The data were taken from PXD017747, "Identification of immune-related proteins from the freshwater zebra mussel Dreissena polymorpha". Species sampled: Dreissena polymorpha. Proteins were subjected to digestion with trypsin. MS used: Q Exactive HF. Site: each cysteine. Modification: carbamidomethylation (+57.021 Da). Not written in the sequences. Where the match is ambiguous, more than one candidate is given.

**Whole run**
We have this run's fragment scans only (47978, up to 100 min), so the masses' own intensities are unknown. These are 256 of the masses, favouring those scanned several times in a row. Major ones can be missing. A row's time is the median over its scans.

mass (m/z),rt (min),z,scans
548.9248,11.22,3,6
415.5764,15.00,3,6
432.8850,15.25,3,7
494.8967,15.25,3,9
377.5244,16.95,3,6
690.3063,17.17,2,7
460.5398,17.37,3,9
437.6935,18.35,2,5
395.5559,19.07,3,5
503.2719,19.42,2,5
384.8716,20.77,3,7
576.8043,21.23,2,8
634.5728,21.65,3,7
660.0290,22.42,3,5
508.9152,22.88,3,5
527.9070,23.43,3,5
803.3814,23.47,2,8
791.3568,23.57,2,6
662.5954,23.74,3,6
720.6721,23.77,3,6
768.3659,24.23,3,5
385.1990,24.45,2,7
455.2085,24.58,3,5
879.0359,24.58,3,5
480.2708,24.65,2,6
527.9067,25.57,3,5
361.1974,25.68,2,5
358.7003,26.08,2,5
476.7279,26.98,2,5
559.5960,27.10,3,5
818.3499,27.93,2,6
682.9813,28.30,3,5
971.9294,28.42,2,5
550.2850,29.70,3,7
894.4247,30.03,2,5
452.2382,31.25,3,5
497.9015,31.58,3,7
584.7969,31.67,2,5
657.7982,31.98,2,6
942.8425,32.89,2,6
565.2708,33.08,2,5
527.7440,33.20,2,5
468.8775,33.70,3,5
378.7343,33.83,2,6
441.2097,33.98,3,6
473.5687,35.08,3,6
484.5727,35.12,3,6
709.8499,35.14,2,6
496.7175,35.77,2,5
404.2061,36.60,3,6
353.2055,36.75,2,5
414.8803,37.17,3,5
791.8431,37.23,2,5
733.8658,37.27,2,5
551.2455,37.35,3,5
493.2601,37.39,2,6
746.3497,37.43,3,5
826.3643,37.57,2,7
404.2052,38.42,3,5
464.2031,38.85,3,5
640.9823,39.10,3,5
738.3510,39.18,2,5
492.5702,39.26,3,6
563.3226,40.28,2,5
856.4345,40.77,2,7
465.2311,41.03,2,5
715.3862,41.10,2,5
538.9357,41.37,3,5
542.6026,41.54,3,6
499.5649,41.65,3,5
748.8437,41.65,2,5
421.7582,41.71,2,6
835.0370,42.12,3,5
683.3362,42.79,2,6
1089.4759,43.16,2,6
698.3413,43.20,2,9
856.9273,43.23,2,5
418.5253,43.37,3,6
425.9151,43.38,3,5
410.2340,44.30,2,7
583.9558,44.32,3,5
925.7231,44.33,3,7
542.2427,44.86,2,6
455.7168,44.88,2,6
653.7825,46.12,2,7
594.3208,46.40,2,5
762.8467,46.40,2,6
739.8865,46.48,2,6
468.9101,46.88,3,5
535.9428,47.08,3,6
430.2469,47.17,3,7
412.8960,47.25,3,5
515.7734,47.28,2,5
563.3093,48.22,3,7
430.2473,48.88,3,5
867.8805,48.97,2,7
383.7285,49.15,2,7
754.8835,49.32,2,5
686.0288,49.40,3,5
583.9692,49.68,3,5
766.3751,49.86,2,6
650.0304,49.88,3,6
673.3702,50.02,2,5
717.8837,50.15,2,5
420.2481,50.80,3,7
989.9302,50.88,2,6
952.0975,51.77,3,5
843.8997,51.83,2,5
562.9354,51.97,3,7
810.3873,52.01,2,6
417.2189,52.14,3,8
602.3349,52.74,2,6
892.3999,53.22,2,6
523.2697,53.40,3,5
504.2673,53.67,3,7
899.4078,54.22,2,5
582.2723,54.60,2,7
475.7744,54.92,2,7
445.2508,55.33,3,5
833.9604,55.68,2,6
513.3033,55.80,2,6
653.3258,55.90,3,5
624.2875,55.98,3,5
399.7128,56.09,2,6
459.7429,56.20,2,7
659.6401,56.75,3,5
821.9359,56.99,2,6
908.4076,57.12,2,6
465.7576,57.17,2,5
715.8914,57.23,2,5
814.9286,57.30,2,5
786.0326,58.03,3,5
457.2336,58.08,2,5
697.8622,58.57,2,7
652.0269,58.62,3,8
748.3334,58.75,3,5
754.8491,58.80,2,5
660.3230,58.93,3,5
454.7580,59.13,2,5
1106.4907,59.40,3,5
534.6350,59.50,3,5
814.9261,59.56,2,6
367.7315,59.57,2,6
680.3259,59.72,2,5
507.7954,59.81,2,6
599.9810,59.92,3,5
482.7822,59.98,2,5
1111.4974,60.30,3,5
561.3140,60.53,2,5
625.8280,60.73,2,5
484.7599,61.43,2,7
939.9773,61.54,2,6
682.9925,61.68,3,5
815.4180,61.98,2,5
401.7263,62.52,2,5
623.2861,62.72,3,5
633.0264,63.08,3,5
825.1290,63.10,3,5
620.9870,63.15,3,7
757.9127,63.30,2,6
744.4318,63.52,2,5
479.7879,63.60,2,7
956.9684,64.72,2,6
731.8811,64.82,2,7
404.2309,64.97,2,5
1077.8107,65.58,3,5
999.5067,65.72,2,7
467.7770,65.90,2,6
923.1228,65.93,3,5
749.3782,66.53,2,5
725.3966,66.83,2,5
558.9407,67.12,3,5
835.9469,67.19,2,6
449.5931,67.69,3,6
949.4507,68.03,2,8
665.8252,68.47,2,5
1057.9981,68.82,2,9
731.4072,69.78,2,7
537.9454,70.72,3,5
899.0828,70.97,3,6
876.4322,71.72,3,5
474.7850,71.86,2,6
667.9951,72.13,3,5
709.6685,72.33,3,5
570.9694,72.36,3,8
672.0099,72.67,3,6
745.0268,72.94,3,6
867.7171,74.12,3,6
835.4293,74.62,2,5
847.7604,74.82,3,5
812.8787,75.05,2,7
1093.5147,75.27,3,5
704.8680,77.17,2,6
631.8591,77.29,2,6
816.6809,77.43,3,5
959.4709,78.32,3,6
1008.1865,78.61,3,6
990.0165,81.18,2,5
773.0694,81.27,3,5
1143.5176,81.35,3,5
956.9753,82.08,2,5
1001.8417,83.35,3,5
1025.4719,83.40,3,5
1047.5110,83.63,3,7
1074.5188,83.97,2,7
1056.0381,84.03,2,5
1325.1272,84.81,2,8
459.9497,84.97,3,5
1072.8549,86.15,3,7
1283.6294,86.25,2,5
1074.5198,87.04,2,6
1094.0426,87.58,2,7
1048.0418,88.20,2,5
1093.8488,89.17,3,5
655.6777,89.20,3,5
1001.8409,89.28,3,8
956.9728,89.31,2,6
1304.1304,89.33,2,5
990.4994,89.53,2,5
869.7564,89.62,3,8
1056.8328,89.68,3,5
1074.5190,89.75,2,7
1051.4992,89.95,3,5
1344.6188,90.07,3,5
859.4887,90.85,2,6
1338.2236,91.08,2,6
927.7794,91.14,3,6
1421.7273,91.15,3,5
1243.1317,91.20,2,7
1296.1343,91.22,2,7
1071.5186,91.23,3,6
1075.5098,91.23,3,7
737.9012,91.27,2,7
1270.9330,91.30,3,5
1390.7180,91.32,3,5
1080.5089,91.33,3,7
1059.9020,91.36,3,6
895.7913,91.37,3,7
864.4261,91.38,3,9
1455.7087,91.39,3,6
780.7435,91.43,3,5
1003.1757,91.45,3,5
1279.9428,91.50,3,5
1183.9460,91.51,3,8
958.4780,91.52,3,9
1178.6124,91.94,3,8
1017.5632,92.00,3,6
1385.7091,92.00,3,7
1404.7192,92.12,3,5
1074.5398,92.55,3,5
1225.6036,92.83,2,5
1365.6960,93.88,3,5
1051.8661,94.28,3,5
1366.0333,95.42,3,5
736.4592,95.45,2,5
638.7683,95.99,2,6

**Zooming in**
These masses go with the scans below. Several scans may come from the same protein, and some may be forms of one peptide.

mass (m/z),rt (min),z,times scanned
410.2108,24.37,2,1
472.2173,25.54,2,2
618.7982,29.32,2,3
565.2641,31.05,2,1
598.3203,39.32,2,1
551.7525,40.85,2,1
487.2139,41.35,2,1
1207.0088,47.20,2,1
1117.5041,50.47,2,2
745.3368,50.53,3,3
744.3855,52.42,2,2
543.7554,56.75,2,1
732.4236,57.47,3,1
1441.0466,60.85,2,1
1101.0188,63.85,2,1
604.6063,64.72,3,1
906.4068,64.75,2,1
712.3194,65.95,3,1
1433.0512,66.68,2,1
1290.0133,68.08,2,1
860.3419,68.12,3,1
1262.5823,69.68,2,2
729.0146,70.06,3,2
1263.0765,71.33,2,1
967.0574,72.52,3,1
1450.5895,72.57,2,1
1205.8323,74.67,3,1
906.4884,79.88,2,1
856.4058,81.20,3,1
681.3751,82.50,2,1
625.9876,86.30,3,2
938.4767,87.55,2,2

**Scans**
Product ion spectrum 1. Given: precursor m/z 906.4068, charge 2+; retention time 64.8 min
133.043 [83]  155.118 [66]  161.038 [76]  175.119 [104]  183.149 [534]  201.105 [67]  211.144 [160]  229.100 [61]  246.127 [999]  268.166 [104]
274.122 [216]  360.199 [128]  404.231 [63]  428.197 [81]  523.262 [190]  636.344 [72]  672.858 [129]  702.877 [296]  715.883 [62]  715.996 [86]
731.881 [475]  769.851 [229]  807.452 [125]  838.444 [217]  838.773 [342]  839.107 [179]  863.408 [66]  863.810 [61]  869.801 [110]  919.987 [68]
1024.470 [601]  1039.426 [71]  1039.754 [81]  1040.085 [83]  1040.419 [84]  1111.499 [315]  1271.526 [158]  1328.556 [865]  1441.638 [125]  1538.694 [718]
Top candidate: CIPIGCSPCMIYGQR
Conf.: confident
Protein: Uncharacterized protein (DPMN_031324, A0A9D4RH80)
Ions assigned: 133.04 a1+ | 175.12 y1+ | 183.15 int IP-CO | 211.14 int IP | 246.13 a2+ | 268.17 int PIG | 274.12 b2+ | 360.20 y3+ | 428.20 int PIGC | 523.26 y4+ | 636.34 y5+ | 769.85 y13++ | 1024.47 y8+ | 1111.50 y9+ | 1271.53 y10+ | 1328.56 y11+ | 1441.64 y12+ | 1538.69 y13+

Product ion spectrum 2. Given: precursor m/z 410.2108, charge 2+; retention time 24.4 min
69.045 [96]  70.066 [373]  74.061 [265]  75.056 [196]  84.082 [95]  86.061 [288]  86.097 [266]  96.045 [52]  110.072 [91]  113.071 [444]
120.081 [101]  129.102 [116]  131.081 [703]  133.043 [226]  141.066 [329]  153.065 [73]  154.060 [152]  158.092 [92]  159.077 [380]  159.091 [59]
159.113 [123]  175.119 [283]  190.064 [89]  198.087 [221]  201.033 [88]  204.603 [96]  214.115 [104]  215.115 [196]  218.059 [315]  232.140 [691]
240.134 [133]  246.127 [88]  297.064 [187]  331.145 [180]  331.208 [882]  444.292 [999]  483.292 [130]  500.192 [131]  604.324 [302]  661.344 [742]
Top candidate: GTGCLVGR
Conf.: confident
Protein: Uncharacterized protein (DPMN_031324, A0A9D4RH80)
Ions assigned: 74.06 imm(T) | 86.10 imm(L/I) | 131.08 a2+ | 133.04 imm(C(cam)) | 141.07 b2-H2O+ | 158.09 y1-NH3+ | 159.08 b2+ | 175.12 y1+ | 190.06 int GC-CO | 198.09 b3-H2O+ | 215.12 y2-NH3+ | 218.06 int GC | 232.14 y2+ | 331.15 int GCL | 331.21 y3+ | 444.29 y4+ | 604.32 y5+ | 661.34 y6+

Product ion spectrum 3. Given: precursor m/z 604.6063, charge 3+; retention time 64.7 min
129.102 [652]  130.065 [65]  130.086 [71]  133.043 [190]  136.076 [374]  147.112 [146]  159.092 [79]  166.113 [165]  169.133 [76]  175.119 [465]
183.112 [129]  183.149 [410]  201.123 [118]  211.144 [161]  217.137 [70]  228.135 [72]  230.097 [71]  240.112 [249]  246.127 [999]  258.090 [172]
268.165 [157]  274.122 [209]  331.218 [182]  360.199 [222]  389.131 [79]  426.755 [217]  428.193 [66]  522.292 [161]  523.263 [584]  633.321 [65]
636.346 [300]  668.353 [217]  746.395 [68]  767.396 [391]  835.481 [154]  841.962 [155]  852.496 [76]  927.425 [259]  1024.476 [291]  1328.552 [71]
Same neutral mass as scan 1, in a different charge state and at about the same time. Recurring here: scan 1's b2+, y1+, y3+, y4+, y5+, y8+ and y11+.
Top candidate: CIPIGCSPCMIYGQR
Conf.: confident
Protein: Uncharacterized protein (DPMN_031324, A0A9D4RH80)
Ions assigned: 133.04 a1+ | 136.08 imm(Y) | 175.12 y1+ | 183.15 int IP-CO | 211.14 int IP | 230.10 int PC-CO | 246.13 a2+ | 258.09 int PC | 268.17 int PIG | 274.12 b2+ | 360.20 y3+ | 389.13 int PCM | 428.19 int PIGC | 523.26 y4+ | 636.35 y5+ | 767.40 y6+ | 927.43 y7+ | 1024.48 y8+ | 1328.55 y11+

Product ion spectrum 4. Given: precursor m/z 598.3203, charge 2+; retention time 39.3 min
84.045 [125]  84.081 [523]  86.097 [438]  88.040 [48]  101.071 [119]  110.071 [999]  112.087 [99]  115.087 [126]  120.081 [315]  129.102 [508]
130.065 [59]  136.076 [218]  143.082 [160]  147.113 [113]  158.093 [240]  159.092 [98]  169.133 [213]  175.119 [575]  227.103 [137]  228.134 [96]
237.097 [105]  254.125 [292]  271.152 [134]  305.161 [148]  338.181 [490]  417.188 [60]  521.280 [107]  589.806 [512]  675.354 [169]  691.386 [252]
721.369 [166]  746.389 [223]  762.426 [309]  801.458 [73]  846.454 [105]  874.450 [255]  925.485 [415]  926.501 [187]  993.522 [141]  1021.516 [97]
Top candidate: NRYAGLAQFR
Conf.: confident
Protein: Uncharacterized protein (DPMN_031324, A0A9D4RH80)
Ions assigned: 84.05 imm(Q-NH3) | 86.10 imm(L/I) | 101.07 imm(Q) | 112.09 imm(R-NH3) | 120.08 imm(F) | 136.08 imm(Y) | 158.09 y1-NH3+ | 175.12 y1+ | 254.13 b2-NH3+ | 271.15 b2+ | 305.16 y2-NH3+ | 338.18 b6++ | 417.19 b3-NH3+ | 521.28 y4+ | 589.81 precursor-NH3++ | 675.35 b6+ | 691.39 y6+ | 746.39 b7+ | 762.43 y7+ | 846.45 a8+ | 874.45 b8+ | 925.49 y8+ | 993.52 a9+ | 1021.52 b9+

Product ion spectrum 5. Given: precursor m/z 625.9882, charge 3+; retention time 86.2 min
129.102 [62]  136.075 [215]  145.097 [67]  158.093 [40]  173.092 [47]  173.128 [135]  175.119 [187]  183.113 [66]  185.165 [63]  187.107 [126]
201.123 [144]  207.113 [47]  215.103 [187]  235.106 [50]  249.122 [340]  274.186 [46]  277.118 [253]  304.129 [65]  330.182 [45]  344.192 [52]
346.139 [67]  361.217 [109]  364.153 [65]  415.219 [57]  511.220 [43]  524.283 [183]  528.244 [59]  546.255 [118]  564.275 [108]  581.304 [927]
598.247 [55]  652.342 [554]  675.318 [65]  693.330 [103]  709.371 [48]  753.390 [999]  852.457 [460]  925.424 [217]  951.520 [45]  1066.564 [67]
Top candidate: FESFSIVDVVTAGYSVR
Conf.: confident
Protein: Uncharacterized protein (DPMN_031324, A0A9D4RH80)
Ions assigned: 136.08 imm(Y) | 145.10 int TA-CO | 158.09 y1-NH3+ | 173.09 int TA | 173.13 int SI-CO | 175.12 y1+ | 183.11 int SI-H2O | 187.11 int SV | 201.12 int SI | 207.11 int SF-CO | 215.10 int VD | 235.11 int SF | 249.12 a2+ | 274.19 y2+ | 277.12 b2+ | 344.19 y3-NH3+ | 346.14 b3-H2O+ | 361.22 y3+ | 364.15 b3+ | 415.22 int SIVD | 511.22 b4+ | 524.28 y4+ | 564.28 y5-NH3+ | 581.30 y5+ | 598.25 b5+ | 652.34 y6+ | 693.33 b6-H2O+ | 753.39 y7+ | 852.46 y8+ | 925.42 b8+ | 951.52 y9+ | 1066.56 y10+

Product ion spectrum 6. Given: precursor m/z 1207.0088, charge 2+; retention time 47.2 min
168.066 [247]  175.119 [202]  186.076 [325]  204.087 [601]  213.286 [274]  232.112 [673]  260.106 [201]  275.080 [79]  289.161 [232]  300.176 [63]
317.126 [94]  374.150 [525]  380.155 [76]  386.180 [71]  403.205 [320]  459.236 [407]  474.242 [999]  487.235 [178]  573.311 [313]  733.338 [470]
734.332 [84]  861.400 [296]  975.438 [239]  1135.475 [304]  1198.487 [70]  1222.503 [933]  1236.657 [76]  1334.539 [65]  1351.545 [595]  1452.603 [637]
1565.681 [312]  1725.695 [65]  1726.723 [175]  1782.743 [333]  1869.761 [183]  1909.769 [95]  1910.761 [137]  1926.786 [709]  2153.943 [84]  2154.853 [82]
Top candidate: CVGGIGSGCLTESCNQCVANNR
Conf.: confident
Protein: Uncharacterized protein (DPMN_031324, A0A9D4RH80)
Ions assigned: 175.12 y1+ | 232.11 a2+ | 260.11 b2+ | 275.08 int CN | 289.16 y2+ | 317.13 b3+ | 374.15 b4+ | 386.18 y3-NH3+ | 403.21 y3+ | 459.24 a5+ | 474.24 y4+ | 487.24 b5+ | 573.31 y5+ | 733.34 y6+ | 861.40 y7+ | 975.44 y8+ | 1135.48 y9+ | 1198.49 precursor-NH3++ | 1222.50 y10+ | 1334.54 y11-NH3+ | 1351.55 y11+ | 1452.60 y12+ | 1565.68 y13+ | 1725.70 y14+ | 1782.74 y15+ | 1869.76 y16+ | 1909.77 y17-NH3+ | 1910.76 y17-NH3+ iso1 | 1926.79 y17+

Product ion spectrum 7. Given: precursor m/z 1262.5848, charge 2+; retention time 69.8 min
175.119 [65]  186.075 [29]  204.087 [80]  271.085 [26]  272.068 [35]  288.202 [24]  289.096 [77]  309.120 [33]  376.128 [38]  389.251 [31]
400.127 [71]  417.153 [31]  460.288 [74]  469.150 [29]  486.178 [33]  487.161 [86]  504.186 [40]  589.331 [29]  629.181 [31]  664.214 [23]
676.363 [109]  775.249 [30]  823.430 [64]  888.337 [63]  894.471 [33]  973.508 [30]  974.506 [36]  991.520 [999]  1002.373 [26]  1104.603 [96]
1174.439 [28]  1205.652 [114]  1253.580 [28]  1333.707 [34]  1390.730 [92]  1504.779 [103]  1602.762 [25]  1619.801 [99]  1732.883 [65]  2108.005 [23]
Top candidate: QCQSCQLDNGQTIPAFSEATLR
Conf.: confident
Protein: Uncharacterized protein (DPMN_031324, A0A9D4RH80)
Ions assigned: 175.12 y1+ | 271.09 b2-H2O+ | 272.07 b2-NH3+ | 288.20 y2+ | 289.10 b2+ | 376.13 int CQS | 389.25 y3+ | 400.13 b3-NH3+ | 417.15 b3+ | 460.29 y4+ | 486.18 b4-H2O+ | 487.16 b4-NH3+ | 504.19 b4+ | 589.33 y5+ | 664.21 b5+ | 676.36 y6+ | 775.25 b6-NH3+ | 823.43 y7+ | 888.34 b7-NH3+ | 894.47 y8+ | 973.51 y9-H2O+ | 974.51 y9-H2O+ iso1 | 991.52 y9+ | 1002.37 b8-H2O+ | 1104.60 y10+ | 1205.65 y11+ | 1253.58 precursor-H2O++ | 1333.71 y12+ | 1390.73 y13+ | 1504.78 y14+ | 1602.76 y15-NH3+ | 1619.80 y15+ | 1732.88 y16+ | 2108.01 y19+

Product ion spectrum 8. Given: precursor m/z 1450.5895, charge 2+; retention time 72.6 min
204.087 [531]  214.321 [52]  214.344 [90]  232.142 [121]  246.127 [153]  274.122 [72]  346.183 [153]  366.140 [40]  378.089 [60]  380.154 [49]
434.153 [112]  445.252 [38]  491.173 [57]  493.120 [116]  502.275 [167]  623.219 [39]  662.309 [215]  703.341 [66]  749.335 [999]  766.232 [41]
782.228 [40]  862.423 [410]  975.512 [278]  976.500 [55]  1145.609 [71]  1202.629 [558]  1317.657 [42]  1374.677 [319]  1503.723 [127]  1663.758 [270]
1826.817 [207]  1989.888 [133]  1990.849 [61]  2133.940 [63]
Top candidate: CLCGCDGSYYCEGDGGLLISCGVNGR picked at isotope +1
Conf.: confident
Protein: Uncharacterized protein (DPMN_031324, A0A9D4RH80)
Ions assigned: 232.14 y2+ | 246.13 a2+ | 274.12 b2+ | 346.18 y3+ | 378.09 int CGC | 434.15 b3+ | 445.25 y4+ | 491.17 b4+ | 493.12 int CGCD | 502.28 y5+ | 662.31 y6+ | 749.34 y7+ | 766.23 b6+ | 862.42 y8+ | 975.51 y9+ | 1145.61 y11+ | 1202.63 y12+ | 1317.66 y13+ | 1374.68 y14+ | 1503.72 y15+ | 1663.76 y16+ | 1826.82 y17+ | 1989.89 y18+ | 2133.94 y20+

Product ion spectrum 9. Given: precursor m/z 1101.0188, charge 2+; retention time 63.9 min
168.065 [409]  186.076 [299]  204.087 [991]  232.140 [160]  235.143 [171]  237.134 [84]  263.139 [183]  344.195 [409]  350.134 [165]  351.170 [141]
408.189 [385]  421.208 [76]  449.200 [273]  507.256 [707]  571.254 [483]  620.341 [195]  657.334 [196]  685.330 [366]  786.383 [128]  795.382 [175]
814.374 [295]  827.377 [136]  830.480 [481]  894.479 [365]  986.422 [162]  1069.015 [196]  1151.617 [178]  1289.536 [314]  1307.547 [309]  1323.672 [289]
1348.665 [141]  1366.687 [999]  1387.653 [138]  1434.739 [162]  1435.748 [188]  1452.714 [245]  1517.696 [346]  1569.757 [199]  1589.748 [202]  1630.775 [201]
Top candidate: VYGEVHEGDSSFPLIYGGM[+15.9949]K
Conf.: confident
Protein: Uncharacterized protein (DPMN_031324, A0A9D4RH80)
Ions assigned: 235.14 a2+ | 263.14 b2+ | 344.20 y4-CH4SO+ | 350.13 int YGE | 351.17 y3+ | 408.19 y4+ | 421.21 a4+ | 449.20 b4+ | 507.26 y5-CH4SO+ | 571.25 y5+ | 620.34 y6-CH4SO+ | 657.33 a6+ | 685.33 b6+ | 786.38 a7+ | 795.38 y15-CH4SO++ | 814.37 b7+ | 827.38 y15++ | 830.48 y8-CH4SO+ | 894.48 y8+ | 986.42 b9+ | 1069.02 precursor-CH4SO++ | 1289.54 b12-H2O+ | 1307.55 b12+ | 1387.65 y13+ | 1517.70 b14+ | 1589.75 y15-CH4SO+ | 1630.78 b15+

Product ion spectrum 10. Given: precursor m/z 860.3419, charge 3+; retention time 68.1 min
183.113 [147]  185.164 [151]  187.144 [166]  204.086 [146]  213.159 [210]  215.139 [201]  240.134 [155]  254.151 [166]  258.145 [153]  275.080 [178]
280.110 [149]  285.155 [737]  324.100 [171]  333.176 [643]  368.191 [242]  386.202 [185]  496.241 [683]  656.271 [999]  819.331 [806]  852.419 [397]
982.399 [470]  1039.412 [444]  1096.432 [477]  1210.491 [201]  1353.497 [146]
Top candidate: NGITLNCECFCNGGYYCYGEK
Conf.: confident
Protein: Uncharacterized protein (DPMN_031324, A0A9D4RH80)
Ions assigned: 187.14 int IT-CO | 215.14 int IT | 258.15 y2-H2O+ | 275.08 int NC | 285.16 b3+ | 324.10 int YC | 333.18 y3+ | 368.19 b4-H2O+ | 386.20 b4+ | 496.24 y4+ | 656.27 y5+ | 819.33 y6+ | 982.40 y7+ | 1039.41 y8+ | 1096.43 y9+ | 1210.49 y10+ | 1353.50 y11-NH3+

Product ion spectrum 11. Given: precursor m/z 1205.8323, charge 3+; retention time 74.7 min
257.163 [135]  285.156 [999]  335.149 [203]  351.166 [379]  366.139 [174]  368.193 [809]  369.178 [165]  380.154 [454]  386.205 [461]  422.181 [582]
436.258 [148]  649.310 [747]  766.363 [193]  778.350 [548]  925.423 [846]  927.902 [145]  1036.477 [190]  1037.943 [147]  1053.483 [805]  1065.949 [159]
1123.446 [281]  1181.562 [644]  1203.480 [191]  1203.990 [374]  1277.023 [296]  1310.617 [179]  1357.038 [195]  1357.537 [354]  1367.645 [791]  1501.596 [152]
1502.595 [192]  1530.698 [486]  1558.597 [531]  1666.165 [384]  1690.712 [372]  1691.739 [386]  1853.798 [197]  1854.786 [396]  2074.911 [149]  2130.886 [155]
Top candidate: NGITLNCECFCN[+0.9840]GGYYCYGEKQFENLSCR picked at isotope +1
Conf.: probable
Protein: Uncharacterized protein (DPMN_031324, A0A9D4RH80)
Ions assigned: 257.16 a3+ | 285.16 b3+ | 335.15 y2+ | 368.19 b4-H2O+ | 369.18 b4-NH3+ | 386.21 b4+ | 422.18 y3+ | 649.31 y5+ | 778.35 y6+ | 925.42 y7+ | 1053.48 y8+ | 1065.95 y17++ | 1181.56 y9+ | 1203.48 y19++ | 1203.99 y19++ iso1 | 1277.02 y20++ | 1310.62 y10+ | 1357.04 y21++ | 1357.54 y21++ iso1 | 1367.65 y11+ | 1501.60 y23++ | 1530.70 y12+ | 1558.60 y24++ | 1690.71 y13+ | 1853.80 y14+ | 1854.79 y14+ iso1 | 2130.89 y17+

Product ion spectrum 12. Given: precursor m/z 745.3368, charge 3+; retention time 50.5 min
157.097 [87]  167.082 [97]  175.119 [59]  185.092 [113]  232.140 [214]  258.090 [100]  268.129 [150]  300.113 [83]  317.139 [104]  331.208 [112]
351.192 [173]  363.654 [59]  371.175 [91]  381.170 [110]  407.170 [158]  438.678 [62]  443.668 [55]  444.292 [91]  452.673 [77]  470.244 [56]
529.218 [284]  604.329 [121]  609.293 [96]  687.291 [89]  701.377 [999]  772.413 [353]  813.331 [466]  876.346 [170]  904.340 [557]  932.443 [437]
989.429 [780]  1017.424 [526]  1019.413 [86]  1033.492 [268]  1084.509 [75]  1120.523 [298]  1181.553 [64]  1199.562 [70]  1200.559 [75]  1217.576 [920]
Top candidate: CRPDGTGCLPSTCAPCLVGR
Conf.: confident
Protein: Uncharacterized protein (DPMN_031324, A0A9D4RH80)
Ions assigned: 157.10 int VG | 167.08 int PS-H2O | 175.12 y1+ | 185.09 int PS | 232.14 y2+ | 258.09 int PC | 300.11 b2-NH3+ | 317.14 b2+ | 331.21 y3+ | 351.19 y6++ | 363.65 b7-H2O++ | 371.18 int CLP | 443.67 b8-H2O++ | 444.29 y4+ | 452.67 b8++ | 470.24 int PCLV | 529.22 b4+ | 604.33 y5+ | 609.29 y11++ | 687.29 b6+ | 701.38 y6+ | 772.41 y7+ | 876.35 a8+ | 904.34 b8+ | 932.44 y8+ | 989.43 a9+ | 1017.42 b9+ | 1033.49 y9+ | 1120.52 y10+ | 1199.56 y11-H2O+ | 1200.56 y11-NH3+ | 1217.58 y11+

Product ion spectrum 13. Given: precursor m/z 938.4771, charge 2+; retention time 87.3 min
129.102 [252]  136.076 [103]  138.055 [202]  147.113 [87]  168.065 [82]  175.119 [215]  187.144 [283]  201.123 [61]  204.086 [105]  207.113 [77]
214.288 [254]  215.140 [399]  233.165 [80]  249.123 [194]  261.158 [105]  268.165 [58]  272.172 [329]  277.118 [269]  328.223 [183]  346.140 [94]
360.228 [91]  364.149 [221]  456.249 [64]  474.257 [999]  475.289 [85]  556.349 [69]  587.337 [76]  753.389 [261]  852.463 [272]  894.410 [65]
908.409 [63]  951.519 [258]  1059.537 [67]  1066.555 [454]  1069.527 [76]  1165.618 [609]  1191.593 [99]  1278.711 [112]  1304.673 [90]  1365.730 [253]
The same neutral mass as scan 5, at another charge. Recurring here: that scan's b2+, b3+, y1+, y7+, y8+, y9+ and y10+.
Top candidate: FESFSIVDVVTAGYSVR
Conf.: confident
Protein: Uncharacterized protein (DPMN_031324, A0A9D4RH80)
Ions assigned: 136.08 imm(Y) | 175.12 y1+ | 201.12 int SI | 249.12 a2+ | 277.12 b2+ | 346.14 b3-H2O+ | 364.15 b3+ | 753.39 y7+ | 852.46 y8+ | 951.52 y9+ | 1066.56 y10+ | 1165.62 y11+ | 1278.71 y12+ | 1365.73 y13+

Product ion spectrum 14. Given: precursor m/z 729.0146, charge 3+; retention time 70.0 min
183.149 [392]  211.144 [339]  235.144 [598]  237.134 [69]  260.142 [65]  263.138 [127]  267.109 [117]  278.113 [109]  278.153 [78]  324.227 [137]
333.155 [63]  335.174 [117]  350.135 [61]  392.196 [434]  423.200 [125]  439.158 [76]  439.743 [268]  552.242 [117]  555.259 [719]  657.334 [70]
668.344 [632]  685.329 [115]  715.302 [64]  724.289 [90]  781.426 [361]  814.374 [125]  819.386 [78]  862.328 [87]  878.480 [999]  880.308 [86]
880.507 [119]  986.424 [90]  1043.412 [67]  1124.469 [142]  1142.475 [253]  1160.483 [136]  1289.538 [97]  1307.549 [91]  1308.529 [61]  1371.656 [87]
Relative to scan 9, the neutral mass is about 16.00 Da lighter. The peaks in common include that scan's b2+, b6+, b7+, b9+ and b12+. Shifted by that mass: scan 9's y3+ to 335.17, y4+ to 392.20, y5+ to 555.26, y8+ to 878.48, y13+ to 1371.66.
Top candidate: VYGEVHEGDSSFPLIYGGMK
Conf.: confident
Protein: Uncharacterized protein (DPMN_031324, A0A9D4RH80)
Ions assigned: 183.15 int PL-CO | 211.14 int PL | 235.14 a2+ | 237.13 int VH | 260.14 y2-H2O+ | 263.14 b2+ | 267.11 int HE | 278.11 int YGG | 278.15 y2+ | 324.23 int PLI | 335.17 y3+ | 350.14 int YGE | 392.20 y4+ | 423.20 int GEVH | 439.16 int HEGD | 439.74 y8++ | 555.26 y5+ | 657.33 a6+ | 668.34 y6+ | 685.33 b6+ | 781.43 y7+ | 814.37 b7+ | 819.39 y15++ | 878.48 y8+ | 986.42 b9+ | 1142.48 b11-H2O+ | 1160.48 b11+ | 1289.54 b12-H2O+ | 1307.55 b12+ | 1371.66 y13+

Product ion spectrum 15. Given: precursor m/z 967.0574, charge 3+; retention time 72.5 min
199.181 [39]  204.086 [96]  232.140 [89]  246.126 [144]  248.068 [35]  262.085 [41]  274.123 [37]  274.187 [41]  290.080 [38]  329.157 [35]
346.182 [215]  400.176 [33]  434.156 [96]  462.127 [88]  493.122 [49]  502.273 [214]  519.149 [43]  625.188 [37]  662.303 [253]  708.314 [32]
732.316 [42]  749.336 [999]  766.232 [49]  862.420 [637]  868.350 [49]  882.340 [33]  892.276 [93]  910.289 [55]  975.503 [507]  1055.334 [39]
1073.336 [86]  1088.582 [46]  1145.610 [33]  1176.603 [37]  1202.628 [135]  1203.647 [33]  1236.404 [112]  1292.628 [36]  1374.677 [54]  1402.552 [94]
Top candidate: CLCGCDGSYYCEGDGGLLISCGVNGR
Conf.: confident
Protein: Uncharacterized protein (DPMN_031324, A0A9D4RH80)
Ions assigned: 232.14 y2+ | 246.13 a2+ | 248.07 int SC | 262.09 int CE-CO | 274.12 b2+ | 290.08 int CE | 329.16 y3-NH3+ | 346.18 y3+ | 434.16 b3+ | 462.13 int CEGD | 502.27 y5+ | 662.30 y6+ | 732.32 y7-NH3+ | 749.34 y7+ | 766.23 b6+ | 862.42 y8+ | 892.28 b8-H2O+ | 910.29 b8+ | 975.50 y9+ | 1055.33 b9-H2O+ | 1073.34 b9+ | 1088.58 y10+ | 1145.61 y11+ | 1202.63 y12+ | 1236.40 b10+ | 1374.68 y14+

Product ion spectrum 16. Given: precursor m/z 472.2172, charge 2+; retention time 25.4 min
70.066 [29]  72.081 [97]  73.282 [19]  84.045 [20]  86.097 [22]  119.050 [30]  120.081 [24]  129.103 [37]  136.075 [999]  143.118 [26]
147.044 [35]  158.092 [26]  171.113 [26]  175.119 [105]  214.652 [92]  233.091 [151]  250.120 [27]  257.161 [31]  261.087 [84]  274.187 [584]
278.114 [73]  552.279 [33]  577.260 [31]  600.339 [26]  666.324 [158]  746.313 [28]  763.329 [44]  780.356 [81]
Top candidate: YNNYDVR
Conf.: confident
Protein: Uncharacterized protein (DPMN_031324, A0A9D4RH80)
Ions assigned: 72.08 imm(V) | 136.08 imm(Y) | 158.09 y1-NH3+ | 175.12 y1+ | 250.12 a2+ | 257.16 y2-NH3+ | 261.09 b2-NH3+ | 274.19 y2+ | 278.11 b2+ | 552.28 y4+ | 666.32 y5+

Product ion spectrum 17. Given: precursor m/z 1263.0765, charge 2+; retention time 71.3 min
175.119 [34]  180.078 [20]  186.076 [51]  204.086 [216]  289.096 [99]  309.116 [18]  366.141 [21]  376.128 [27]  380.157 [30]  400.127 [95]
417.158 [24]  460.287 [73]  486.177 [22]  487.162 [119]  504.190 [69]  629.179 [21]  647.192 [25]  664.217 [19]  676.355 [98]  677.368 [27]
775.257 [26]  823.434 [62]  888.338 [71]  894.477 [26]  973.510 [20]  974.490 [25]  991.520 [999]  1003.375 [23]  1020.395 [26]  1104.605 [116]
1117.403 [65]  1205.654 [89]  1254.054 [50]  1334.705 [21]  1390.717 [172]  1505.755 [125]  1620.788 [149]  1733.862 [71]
Relative to scan 7, this peptide measures about 0.98 Da heavier. Shared peaks include that scan's y4+, y6+, y7+, y8+, y9+, y10+, y11+ and y13+. Moved by the same mass: scan 7's y14+ to 1505.76, y15+ to 1620.79, y16+ to 1733.86.
Top candidate: QCQSCQLDN[+0.9840]GQTIPAFSEATLR
Conf.: probable
Protein: Uncharacterized protein (DPMN_031324, A0A9D4RH80)
Ions assigned: 175.12 y1+ | 289.10 b2+ | 376.13 int CQS | 400.13 b3-NH3+ | 417.16 b3+ | 460.29 y4+ | 486.18 b4-H2O+ | 487.16 b4-NH3+ | 504.19 b4+ | 647.19 b5-NH3+ | 664.22 b5+ | 676.36 y6+ | 775.26 b6-NH3+ | 823.43 y7+ | 888.34 b7-NH3+ | 894.48 y8+ | 973.51 y9-H2O+ | 974.49 y9-NH3+ | 991.52 y9+ | 1003.38 b8-NH3+ | 1020.40 b8+ | 1104.61 y10+ | 1117.40 b9-H2O+ | 1205.65 y11+ | 1254.05 precursor-H2O++ | 1390.72 y13+ | 1505.76 y14+ | 1620.79 y15+ | 1733.86 y16+

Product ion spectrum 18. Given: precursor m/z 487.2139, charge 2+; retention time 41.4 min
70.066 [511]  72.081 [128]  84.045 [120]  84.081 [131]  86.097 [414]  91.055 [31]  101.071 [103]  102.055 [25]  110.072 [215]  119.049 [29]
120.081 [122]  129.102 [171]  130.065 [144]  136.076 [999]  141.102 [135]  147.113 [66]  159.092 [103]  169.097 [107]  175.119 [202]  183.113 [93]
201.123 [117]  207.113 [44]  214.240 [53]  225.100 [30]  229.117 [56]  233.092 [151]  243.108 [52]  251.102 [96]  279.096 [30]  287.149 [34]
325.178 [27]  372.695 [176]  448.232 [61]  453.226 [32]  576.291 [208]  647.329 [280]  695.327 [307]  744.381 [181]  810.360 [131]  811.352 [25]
Top candidate: YDGGQMFR
Conf.: probable
Protein: Uncharacterized protein (DPMN_031324, A0A9D4RH80)
Ions assigned: 84.05 imm(Q-NH3) | 101.07 imm(Q) | 120.08 imm(F) | 136.08 imm(Y) | 175.12 y1+ | 243.11 int GGQ | 251.10 a2+ | 279.10 b2+ | 453.23 y3+ | 695.33 y6+ | 810.36 y7+
Apparently also in the isolation window: LDPAQCLR (2+), giving 229.12 b2+ | 448.23 y3+ | 576.29 y4+ | 647.33 y5+ | 744.38 y6+

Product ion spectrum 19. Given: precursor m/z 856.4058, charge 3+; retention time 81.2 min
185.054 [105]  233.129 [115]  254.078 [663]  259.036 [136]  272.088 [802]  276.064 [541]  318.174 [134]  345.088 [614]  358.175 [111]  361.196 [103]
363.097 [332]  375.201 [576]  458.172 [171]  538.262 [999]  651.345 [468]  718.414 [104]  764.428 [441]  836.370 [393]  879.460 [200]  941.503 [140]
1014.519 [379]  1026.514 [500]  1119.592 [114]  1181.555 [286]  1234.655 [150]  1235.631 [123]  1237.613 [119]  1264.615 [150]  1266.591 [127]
Top candidate: DCSIFGRPYLGGAM[+15.9949]FDIIYGGNK
Conf.: confident
Protein: Uncharacterized protein (DPMN_031324, A0A9D4RH80)
Ions assigned: 276.06 b2+ | 318.17 y3+ | 345.09 b3-H2O+ | 358.18 y4-NH3+ | 361.20 int FGR | 363.10 b3+ | 375.20 y4+ | 458.17 b4-H2O+ | 538.26 y5+ | 651.35 y6+ | 764.43 y7+ | 836.37 b7+ | 879.46 y8+ | 1026.51 y9+ | 1237.61 y12-CH4SO+ | 1266.59 b11+

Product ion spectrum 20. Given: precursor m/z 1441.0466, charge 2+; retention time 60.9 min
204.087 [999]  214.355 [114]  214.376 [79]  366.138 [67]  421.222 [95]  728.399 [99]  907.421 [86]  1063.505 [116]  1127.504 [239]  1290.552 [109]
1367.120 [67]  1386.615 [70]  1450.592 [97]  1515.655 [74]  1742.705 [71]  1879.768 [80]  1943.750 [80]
Top candidate: LTCNCECGGSYECYGYDEEIM[+15.9949]VR
Conf.: probable
Protein: Uncharacterized protein (DPMN_031324, A0A9D4RH80)
Ions assigned: 421.22 y3+ | 907.42 y7+ | 1063.51 y9-CH4SO+ | 1127.50 y9+ | 1290.55 y10+ | 1450.59 y11+ | 1742.71 y13+ | 1879.77 y16-CH4SO+ | 1943.75 y16+

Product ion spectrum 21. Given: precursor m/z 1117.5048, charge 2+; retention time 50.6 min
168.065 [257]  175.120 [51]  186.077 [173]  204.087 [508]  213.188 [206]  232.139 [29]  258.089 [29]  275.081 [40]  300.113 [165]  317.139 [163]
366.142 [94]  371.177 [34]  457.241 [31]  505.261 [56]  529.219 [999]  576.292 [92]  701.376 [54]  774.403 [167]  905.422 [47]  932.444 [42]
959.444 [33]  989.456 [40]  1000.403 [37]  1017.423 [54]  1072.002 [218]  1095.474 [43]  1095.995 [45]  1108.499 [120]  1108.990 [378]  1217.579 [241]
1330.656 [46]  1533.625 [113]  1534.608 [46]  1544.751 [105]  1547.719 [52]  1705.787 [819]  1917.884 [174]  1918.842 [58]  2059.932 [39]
The same neutral mass as scan 12, at another charge and at about the same time. The peaks in common include scan 12's b2+, b4+, b9+, y1+, y2+, y6+, y8+ and y11+.
Top candidate: CRPDGTGCLPSTCAPCLVGR
Conf.: probable
Protein: Uncharacterized protein (DPMN_031324, A0A9D4RH80)
Ions assigned: 175.12 y1+ | 232.14 y2+ | 258.09 int PC | 300.11 b2-NH3+ | 317.14 b2+ | 371.18 int CLP | 529.22 b4+ | 701.38 y6+ | 932.44 y8+ | 959.44 y18++ | 1000.40 b9-NH3+ | 1017.42 b9+ | 1108.50 precursor-H2O++ | 1108.99 precursor-NH3++ | 1217.58 y11+ | 1330.66 y12+ | 1533.63 b14+ | 1547.72 y14+ | 1705.79 y16+ | 1917.88 y18+

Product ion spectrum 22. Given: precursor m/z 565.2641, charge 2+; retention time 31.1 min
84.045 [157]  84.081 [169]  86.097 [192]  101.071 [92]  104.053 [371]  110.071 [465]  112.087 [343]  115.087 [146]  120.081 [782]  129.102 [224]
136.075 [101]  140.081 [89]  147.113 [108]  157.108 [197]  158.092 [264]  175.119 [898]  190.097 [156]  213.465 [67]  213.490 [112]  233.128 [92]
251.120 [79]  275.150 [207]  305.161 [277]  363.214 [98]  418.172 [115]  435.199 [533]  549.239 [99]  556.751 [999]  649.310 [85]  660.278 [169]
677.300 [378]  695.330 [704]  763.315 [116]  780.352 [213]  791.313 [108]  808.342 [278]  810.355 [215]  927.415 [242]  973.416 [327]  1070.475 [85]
Compared with scan 18, the neutral mass is about 156.10 Da heavier. Shared peaks include that scan's y1+, y6+ and y7+. Moved by the same mass: that scan's b2+ to 435.20 (b3+ here).
Top candidate: RYDGGQMFR
Conf.: confident
Protein: Uncharacterized protein (DPMN_031324, A0A9D4RH80)
Ions assigned: 84.05 imm(Q-NH3) | 101.07 imm(Q) | 104.05 imm(M) | 112.09 imm(R-NH3) | 120.08 imm(F) | 136.08 imm(Y) | 157.11 y1-H2O+ | 158.09 y1-NH3+ | 175.12 y1+ | 305.16 y2-NH3+ | 418.17 b3-NH3+ | 435.20 b3+ | 549.24 b5+ | 556.75 precursor-NH3++ | 660.28 b6-NH3+ | 677.30 b6+ | 695.33 y6+ | 791.31 b7-NH3+ | 808.34 b7+ | 810.36 y7+ | 973.42 y8+

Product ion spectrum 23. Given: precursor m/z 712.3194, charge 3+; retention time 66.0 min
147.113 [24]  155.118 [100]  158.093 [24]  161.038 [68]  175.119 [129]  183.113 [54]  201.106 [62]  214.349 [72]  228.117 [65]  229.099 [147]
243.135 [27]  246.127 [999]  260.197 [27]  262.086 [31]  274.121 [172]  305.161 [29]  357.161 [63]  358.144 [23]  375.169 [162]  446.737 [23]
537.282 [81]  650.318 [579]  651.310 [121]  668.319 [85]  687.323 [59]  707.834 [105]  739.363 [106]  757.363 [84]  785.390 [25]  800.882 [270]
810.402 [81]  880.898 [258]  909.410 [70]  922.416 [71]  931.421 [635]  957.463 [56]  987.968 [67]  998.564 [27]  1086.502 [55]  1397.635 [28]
Top candidate: CLTCSVDGREFAAMSQFR
Conf.: confident
Protein: Uncharacterized protein (DPMN_031324, A0A9D4RH80)
Ions assigned: 158.09 y1-NH3+ | 175.12 y1+ | 246.13 a2+ | 262.09 int TC | 274.12 b2+ | 305.16 y2-NH3+ | 357.16 b3-H2O+ | 375.17 b3+ | 537.28 y4+ | 650.32 y11++ | 668.32 y5+ | 707.83 y12++ | 739.36 y6+ | 757.36 y13++ | 800.88 y14++ | 810.40 y7+ | 880.90 y15++ | 922.42 y16-H2O++ | 931.42 y16++ | 957.46 y8+ | 987.97 y17++ | 1086.50 y9+ | 1397.64 y12-NH3+

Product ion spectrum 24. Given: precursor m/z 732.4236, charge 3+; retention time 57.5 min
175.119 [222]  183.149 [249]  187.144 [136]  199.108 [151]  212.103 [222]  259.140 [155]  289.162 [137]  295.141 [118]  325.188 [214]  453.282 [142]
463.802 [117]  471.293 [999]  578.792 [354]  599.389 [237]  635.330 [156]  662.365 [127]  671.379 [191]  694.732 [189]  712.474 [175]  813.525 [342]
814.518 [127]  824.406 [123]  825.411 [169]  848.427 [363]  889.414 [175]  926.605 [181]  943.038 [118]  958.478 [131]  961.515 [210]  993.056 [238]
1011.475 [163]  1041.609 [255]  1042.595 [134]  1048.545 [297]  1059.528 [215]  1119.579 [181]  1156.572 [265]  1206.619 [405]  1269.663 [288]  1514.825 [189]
Top candidate: LPTNVRPVNYDITLKPNLK
Conf.: probable
Protein: Aminopeptidase (DPMN_188354, A0A9D4DQQ9)
Ions assigned: 183.15 a2+ | 325.19 int PNL | 453.28 y4-H2O+ | 463.80 y8++ | 471.29 y4+ | 599.39 y5+ | 635.33 b11++ | 694.73 y18+++ | 712.47 y6+ | 813.53 y7+ | 926.61 y8+ | 993.06 y17++ | 1041.61 y18++ | 1269.66 b11+

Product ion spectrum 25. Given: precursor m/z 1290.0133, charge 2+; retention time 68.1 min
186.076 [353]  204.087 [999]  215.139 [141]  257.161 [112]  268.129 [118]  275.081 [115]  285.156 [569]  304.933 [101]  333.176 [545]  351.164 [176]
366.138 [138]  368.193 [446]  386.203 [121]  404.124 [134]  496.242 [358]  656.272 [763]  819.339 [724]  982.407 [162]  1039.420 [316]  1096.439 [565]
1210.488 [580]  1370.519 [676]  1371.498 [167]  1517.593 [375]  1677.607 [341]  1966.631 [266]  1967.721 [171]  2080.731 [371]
Same neutral mass as scan 10, in a different charge state and at about the same time. Recurring here: that scan's y3+, y4+, y5+, y6+, y7+, y8+, y9+ and y10+.
Top candidate: NGITLNCECFCNGGYYCYGEK
Conf.: confident
Protein: Uncharacterized protein (DPMN_031324, A0A9D4RH80)
Ions assigned: 215.14 int IT | 257.16 a3+ | 268.13 b3-NH3+ | 275.08 int NC | 285.16 b3+ | 333.18 y3+ | 368.19 b4-H2O+ | 386.20 b4+ | 404.12 int NCE | 496.24 y4+ | 656.27 y5+ | 819.34 y6+ | 982.41 y7+ | 1039.42 y8+ | 1096.44 y9+ | 1210.49 y10+ | 1370.52 y11+ | 1517.59 y12+ | 1677.61 y13+ | 2080.73 y16+

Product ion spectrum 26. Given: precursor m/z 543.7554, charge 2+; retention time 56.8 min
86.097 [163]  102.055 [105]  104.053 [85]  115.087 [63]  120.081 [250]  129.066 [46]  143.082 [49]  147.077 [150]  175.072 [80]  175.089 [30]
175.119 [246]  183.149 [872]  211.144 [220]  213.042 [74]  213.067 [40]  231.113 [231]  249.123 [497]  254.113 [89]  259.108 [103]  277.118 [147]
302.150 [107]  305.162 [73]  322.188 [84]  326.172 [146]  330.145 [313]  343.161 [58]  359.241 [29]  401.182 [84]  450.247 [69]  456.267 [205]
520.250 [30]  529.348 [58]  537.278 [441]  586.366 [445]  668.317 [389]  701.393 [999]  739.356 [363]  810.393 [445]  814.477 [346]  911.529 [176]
Relative to scan 23, the neutral mass is about 1048.44 Da lighter. Recurring here: scan 23's y1+, y4+, y5+, y6+ and y7+.
Top candidate: EFAAMSQFR
Conf.: confident
Protein: Uncharacterized protein (DPMN_031324, A0A9D4RH80)
Ions assigned: 102.06 a1+ | 104.05 imm(M) | 115.09 int AA-CO | 120.08 imm(F) | 143.08 int AA | 175.12 y1+ | 249.12 a2+ | 259.11 b2-H2O+ | 277.12 b2+ | 305.16 y2-NH3+ | 322.19 y2+ | 330.15 b3-H2O+ | 401.18 b4-H2O+ | 450.25 y3+ | 520.25 y4-NH3+ | 537.28 y4+ | 668.32 y5+ | 739.36 y6+ | 810.39 y7+

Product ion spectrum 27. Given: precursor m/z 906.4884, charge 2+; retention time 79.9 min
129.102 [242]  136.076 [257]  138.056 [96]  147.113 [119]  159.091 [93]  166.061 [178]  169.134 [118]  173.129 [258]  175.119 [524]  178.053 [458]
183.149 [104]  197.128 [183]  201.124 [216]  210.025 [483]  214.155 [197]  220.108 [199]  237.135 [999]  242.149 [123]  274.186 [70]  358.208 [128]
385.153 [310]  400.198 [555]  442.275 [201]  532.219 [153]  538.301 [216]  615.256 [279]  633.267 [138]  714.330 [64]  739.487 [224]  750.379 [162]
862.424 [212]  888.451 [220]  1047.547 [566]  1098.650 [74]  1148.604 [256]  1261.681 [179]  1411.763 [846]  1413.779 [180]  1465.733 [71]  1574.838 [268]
Top candidate: VHYPSEMLDALIPAVR picked at isotope +1
Conf.: probable
Protein: Aminopeptidase (DPMN_188354, A0A9D4DQQ9)
Ions assigned: 136.08 imm(Y) | 175.12 y1+ | 237.14 b2+ | 274.19 y2+ | 400.20 b3+ | 442.28 y4+ | 739.49 y7+ | 1098.65 y10+ | 1411.76 y13+ | 1574.84 y14+

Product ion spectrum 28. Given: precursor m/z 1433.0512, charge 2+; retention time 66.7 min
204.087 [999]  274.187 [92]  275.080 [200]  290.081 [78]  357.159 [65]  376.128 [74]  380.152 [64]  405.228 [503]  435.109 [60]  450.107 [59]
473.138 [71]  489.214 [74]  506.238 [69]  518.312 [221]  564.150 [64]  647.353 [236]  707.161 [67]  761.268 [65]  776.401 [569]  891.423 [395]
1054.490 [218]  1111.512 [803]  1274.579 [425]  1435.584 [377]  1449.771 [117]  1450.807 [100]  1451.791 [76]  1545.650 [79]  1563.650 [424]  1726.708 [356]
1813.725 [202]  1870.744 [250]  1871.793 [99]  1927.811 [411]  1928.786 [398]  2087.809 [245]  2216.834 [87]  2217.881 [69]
Against scan 20, this peptide measures about 15.99 Da lighter. Moved by the same mass: that scan's y3+ to 405.23, y7+ to 891.42, y9+ to 1111.51, y10+ to 1274.58, y13+ to 1726.71.
Top candidate: LTCNCECGGSYECYGYDEEIMVR
Conf.: confident
Protein: Uncharacterized protein (DPMN_031324, A0A9D4RH80)
Ions assigned: 274.19 y2+ | 275.08 int CN | 290.08 int CE | 357.16 b3-H2O+ | 376.13 int TCN | 405.23 y3+ | 435.11 int CNC | 489.21 b4+ | 518.31 y4+ | 647.35 y5+ | 761.27 b6-NH3+ | 776.40 y6+ | 891.42 y7+ | 1054.49 y8+ | 1111.51 y9+ | 1274.58 y10+ | 1545.65 y12-H2O+ | 1563.65 y12+ | 1726.71 y13+ | 1813.73 y14+ | 1870.74 y15+ | 1927.81 y16+ | 2087.81 y17+ | 2216.83 y18+

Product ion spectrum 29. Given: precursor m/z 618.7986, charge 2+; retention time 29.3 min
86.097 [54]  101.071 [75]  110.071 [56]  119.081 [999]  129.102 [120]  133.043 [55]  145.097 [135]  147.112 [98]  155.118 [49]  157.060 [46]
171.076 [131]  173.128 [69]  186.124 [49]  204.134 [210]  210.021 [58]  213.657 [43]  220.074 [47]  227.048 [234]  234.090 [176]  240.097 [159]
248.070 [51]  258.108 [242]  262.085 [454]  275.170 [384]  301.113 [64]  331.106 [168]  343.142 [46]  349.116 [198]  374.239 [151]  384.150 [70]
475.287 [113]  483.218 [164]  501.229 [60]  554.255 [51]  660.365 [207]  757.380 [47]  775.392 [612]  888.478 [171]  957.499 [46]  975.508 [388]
Top candidate: TCSLN[+0.9840]GQTVAGK
Conf.: confident
Protein: Uncharacterized protein (DPMN_031324, A0A9D4RH80)
Ions assigned: 86.10 imm(L/I) | 101.07 imm(Q) | 129.10 y1-H2O+ | 133.04 imm(C(cam)) | 147.11 y1+ | 186.12 y2-H2O+ | 204.13 y2+ | 220.07 int CS-CO | 234.09 a2+ | 248.07 int CS | 262.09 b2+ | 275.17 y3+ | 301.11 int N[+0.9840]GQ | 331.11 b3-H2O+ | 349.12 b3+ | 374.24 y4+ | 475.29 y5+ | 660.37 y7+ | 757.38 y8-H2O+ | 775.39 y8+ | 888.48 y9+ | 957.50 y10-H2O+ | 975.51 y10+

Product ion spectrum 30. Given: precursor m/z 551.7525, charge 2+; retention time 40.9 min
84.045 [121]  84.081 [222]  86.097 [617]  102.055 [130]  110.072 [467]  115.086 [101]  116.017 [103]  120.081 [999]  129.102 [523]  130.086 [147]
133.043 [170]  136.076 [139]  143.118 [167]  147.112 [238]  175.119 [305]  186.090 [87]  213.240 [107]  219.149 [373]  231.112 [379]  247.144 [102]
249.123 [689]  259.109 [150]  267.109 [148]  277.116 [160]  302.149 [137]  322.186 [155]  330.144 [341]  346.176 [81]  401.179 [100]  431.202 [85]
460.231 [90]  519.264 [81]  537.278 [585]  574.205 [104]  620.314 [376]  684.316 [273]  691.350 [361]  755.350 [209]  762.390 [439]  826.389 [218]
Against scan 26, this peptide measures about 15.99 Da heavier. The peaks in common include that scan's b2+, y1+, y2+ and y4+. Moved by the same mass: scan 26's y5+ to 684.32, y6+ to 755.35, y7+ to 826.39.
Top candidate: EFAAM[+15.9949]SQFR
Conf.: confident
Protein: Uncharacterized protein (DPMN_031324, A0A9D4RH80)
Ions assigned: 84.05 imm(E-H2O) | 102.06 a1+ | 120.08 imm(F) | 175.12 y1+ | 249.12 a2+ | 259.11 b2-H2O+ | 277.12 b2+ | 322.19 y2+ | 330.14 b3-H2O+ | 401.18 b4-H2O+ | 519.26 y4-H2O+ | 537.28 y4+ | 620.31 y5-CH4SO+ | 684.32 y5+ | 691.35 y6-CH4SO+ | 755.35 y6+ | 762.39 y7-CH4SO+ | 826.39 y7+

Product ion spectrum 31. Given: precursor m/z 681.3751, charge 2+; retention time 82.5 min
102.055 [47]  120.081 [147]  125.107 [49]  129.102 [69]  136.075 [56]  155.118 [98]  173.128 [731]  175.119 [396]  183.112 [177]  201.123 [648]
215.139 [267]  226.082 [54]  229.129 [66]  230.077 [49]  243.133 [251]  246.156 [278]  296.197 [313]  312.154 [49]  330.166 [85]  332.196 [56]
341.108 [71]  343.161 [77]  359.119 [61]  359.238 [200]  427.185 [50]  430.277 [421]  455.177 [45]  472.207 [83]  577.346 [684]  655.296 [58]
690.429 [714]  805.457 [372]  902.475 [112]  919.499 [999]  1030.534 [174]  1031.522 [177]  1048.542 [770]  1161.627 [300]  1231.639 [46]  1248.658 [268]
Top candidate: LSLENDLFALAR
Conf.: confident
Protein: Aminopeptidase (DPMN_188354, A0A9D4DQQ9)
Ions assigned: 102.06 imm(E) | 120.08 imm(F) | 173.13 a2+ | 175.12 y1+ | 183.11 b2-H2O+ | 201.12 b2+ | 215.14 int LE-CO | 229.13 y2-NH3+ | 230.08 int ND | 243.13 int LE | 246.16 y2+ | 296.20 b3-H2O+ | 312.15 int SLE-H2O | 330.17 int SLE | 332.20 int LFA | 341.11 int END-H2O | 343.16 int NDL | 359.12 int END | 359.24 y3+ | 430.28 y4+ | 472.21 int LEND | 577.35 y5+ | 655.30 b6-NH3+ | 690.43 y6+ | 805.46 y7+ | 902.48 y8-NH3+ | 919.50 y8+ | 1030.53 y9-H2O+ | 1031.52 y9-NH3+ | 1048.54 y9+ | 1161.63 y10+ | 1231.64 y11-NH3+ | 1248.66 y11+

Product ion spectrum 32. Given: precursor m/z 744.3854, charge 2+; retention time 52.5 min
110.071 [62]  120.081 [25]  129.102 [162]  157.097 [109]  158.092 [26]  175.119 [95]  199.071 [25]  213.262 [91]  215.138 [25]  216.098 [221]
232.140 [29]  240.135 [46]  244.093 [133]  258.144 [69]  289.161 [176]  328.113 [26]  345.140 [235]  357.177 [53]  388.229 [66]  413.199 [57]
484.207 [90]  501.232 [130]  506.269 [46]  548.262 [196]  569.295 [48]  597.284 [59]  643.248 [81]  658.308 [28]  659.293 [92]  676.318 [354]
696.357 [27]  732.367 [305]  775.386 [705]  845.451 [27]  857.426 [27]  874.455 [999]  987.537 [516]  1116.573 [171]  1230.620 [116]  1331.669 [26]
Top candidate: GVTNEIVVQCVGGR
Conf.: confident
Protein: Uncharacterized protein (DPMN_031324, A0A9D4RH80)
Ions assigned: 129.10 a2+ | 157.10 b2+ | 158.09 y1-NH3+ | 175.12 y1+ | 216.10 int TN | 232.14 y2+ | 240.14 b3-H2O+ | 244.09 int NE | 258.14 b3+ | 289.16 y3+ | 345.14 int TNE | 357.18 int NEI | 388.23 y4+ | 484.21 b5-NH3+ | 501.23 b5+ | 548.26 y5+ | 597.28 b6-NH3+ | 659.29 y6-NH3+ | 676.32 y6+ | 696.36 b7-NH3+ | 775.39 y7+ | 857.43 y8-NH3+ | 874.46 y8+ | 987.54 y9+ | 1116.57 y10+ | 1230.62 y11+ | 1331.67 y12+

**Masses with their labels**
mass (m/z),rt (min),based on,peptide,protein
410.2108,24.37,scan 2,GTGCLVGR,Uncharacterized protein (A0A9D4RH80)
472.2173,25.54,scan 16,YNNYDVR,Uncharacterized protein (A0A9D4RH80)
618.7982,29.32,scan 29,TCSLN[+0.9840]GQTVAGK,Uncharacterized protein (A0A9D4RH80)
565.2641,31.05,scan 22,RYDGGQMFR,Uncharacterized protein (A0A9D4RH80)
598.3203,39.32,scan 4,NRYAGLAQFR,Uncharacterized protein (A0A9D4RH80)
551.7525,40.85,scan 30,EFAAM[+15.9949]SQFR,Uncharacterized protein (A0A9D4RH80)
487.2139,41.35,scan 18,YDGGQMFR,Uncharacterized protein (A0A9D4RH80)
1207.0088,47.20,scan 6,CVGGIGSGCLTESCNQCVANNR,Uncharacterized protein (A0A9D4RH80)
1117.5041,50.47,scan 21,CRPDGTGCLPSTCAPCLVGR,Uncharacterized protein (A0A9D4RH80)
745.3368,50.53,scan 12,CRPDGTGCLPSTCAPCLVGR,Uncharacterized protein (A0A9D4RH80)
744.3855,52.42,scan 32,GVTNEIVVQCVGGR,Uncharacterized protein (A0A9D4RH80)
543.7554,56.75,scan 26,EFAAMSQFR,Uncharacterized protein (A0A9D4RH80)
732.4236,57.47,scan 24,LPTNVRPVNYDITLKPNLK,Aminopeptidase (A0A9D4DQQ9)
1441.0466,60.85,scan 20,LTCNCECGGSYECYGYDEEIM[+15.9949]VR,Uncharacterized protein (A0A9D4RH80)
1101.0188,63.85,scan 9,VYGEVHEGDSSFPLIYGGM[+15.9949]K,Uncharacterized protein (A0A9D4RH80)
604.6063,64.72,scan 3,CIPIGCSPCMIYGQR,Uncharacterized protein (A0A9D4RH80)
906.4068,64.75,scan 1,CIPIGCSPCMIYGQR,Uncharacterized protein (A0A9D4RH80)
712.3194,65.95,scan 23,CLTCSVDGREFAAMSQFR,Uncharacterized protein (A0A9D4RH80)
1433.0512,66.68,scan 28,LTCNCECGGSYECYGYDEEIMVR,Uncharacterized protein (A0A9D4RH80)
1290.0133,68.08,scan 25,NGITLNCECFCNGGYYCYGEK,Uncharacterized protein (A0A9D4RH80)
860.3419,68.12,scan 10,NGITLNCECFCNGGYYCYGEK,Uncharacterized protein (A0A9D4RH80)
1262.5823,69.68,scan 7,QCQSCQLDNGQTIPAFSEATLR,Uncharacterized protein (A0A9D4RH80)
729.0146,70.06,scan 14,VYGEVHEGDSSFPLIYGGMK,Uncharacterized protein (A0A9D4RH80)
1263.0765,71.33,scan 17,QCQSCQLDN[+0.9840]GQTIPAFSEATLR,Uncharacterized protein (A0A9D4RH80)
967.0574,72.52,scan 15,CLCGCDGSYYCEGDGGLLISCGVNGR,Uncharacterized protein (A0A9D4RH80)
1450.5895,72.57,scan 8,CLCGCDGSYYCEGDGGLLISCGVNGR picked at isotope +1,Uncharacterized protein (A0A9D4RH80)
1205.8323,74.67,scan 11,NGITLNCECFCN[+0.9840]GGYYCYGEKQFENLSCR picked at isotope +1,Uncharacterized protein (A0A9D4RH80)
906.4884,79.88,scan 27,VHYPSEMLDALIPAVR picked at isotope +1,Aminopeptidase (A0A9D4DQQ9)
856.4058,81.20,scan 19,DCSIFGRPYLGGAM[+15.9949]FDIIYGGNK,Uncharacterized protein (A0A9D4RH80)
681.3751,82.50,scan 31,LSLENDLFALAR,Aminopeptidase (A0A9D4DQQ9)
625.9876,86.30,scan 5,FESFSIVDVVTAGYSVR,Uncharacterized protein (A0A9D4RH80)
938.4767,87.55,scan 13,FESFSIVDVVTAGYSVR,Uncharacterized protein (A0A9D4RH80)

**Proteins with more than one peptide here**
- Scans 1, 2, 3, 4, 5, 6, 7, 8, 9, 10, 11, 12, 13, 14, 15, 16, 17, 18, 19, 20, 21, 22, 23, 25, 26, 28, 29, 30 and 32: 20 peptides of Uncharacterized protein (DPMN_031324, A0A9D4RH80). These scans cover residues 63-91, 176-201, 232-284, 330-349, 364-403, 446-468, 492-522, 623-651, 678-709 and 744-755 of its 3067 residues.
- Scans 24, 27 and 31: 3 peptides of Aminopeptidase (DPMN_188354, A0A9D4DQQ9). These scans cover residues 94-112, 630-645 and 655-666 of its 757 residues.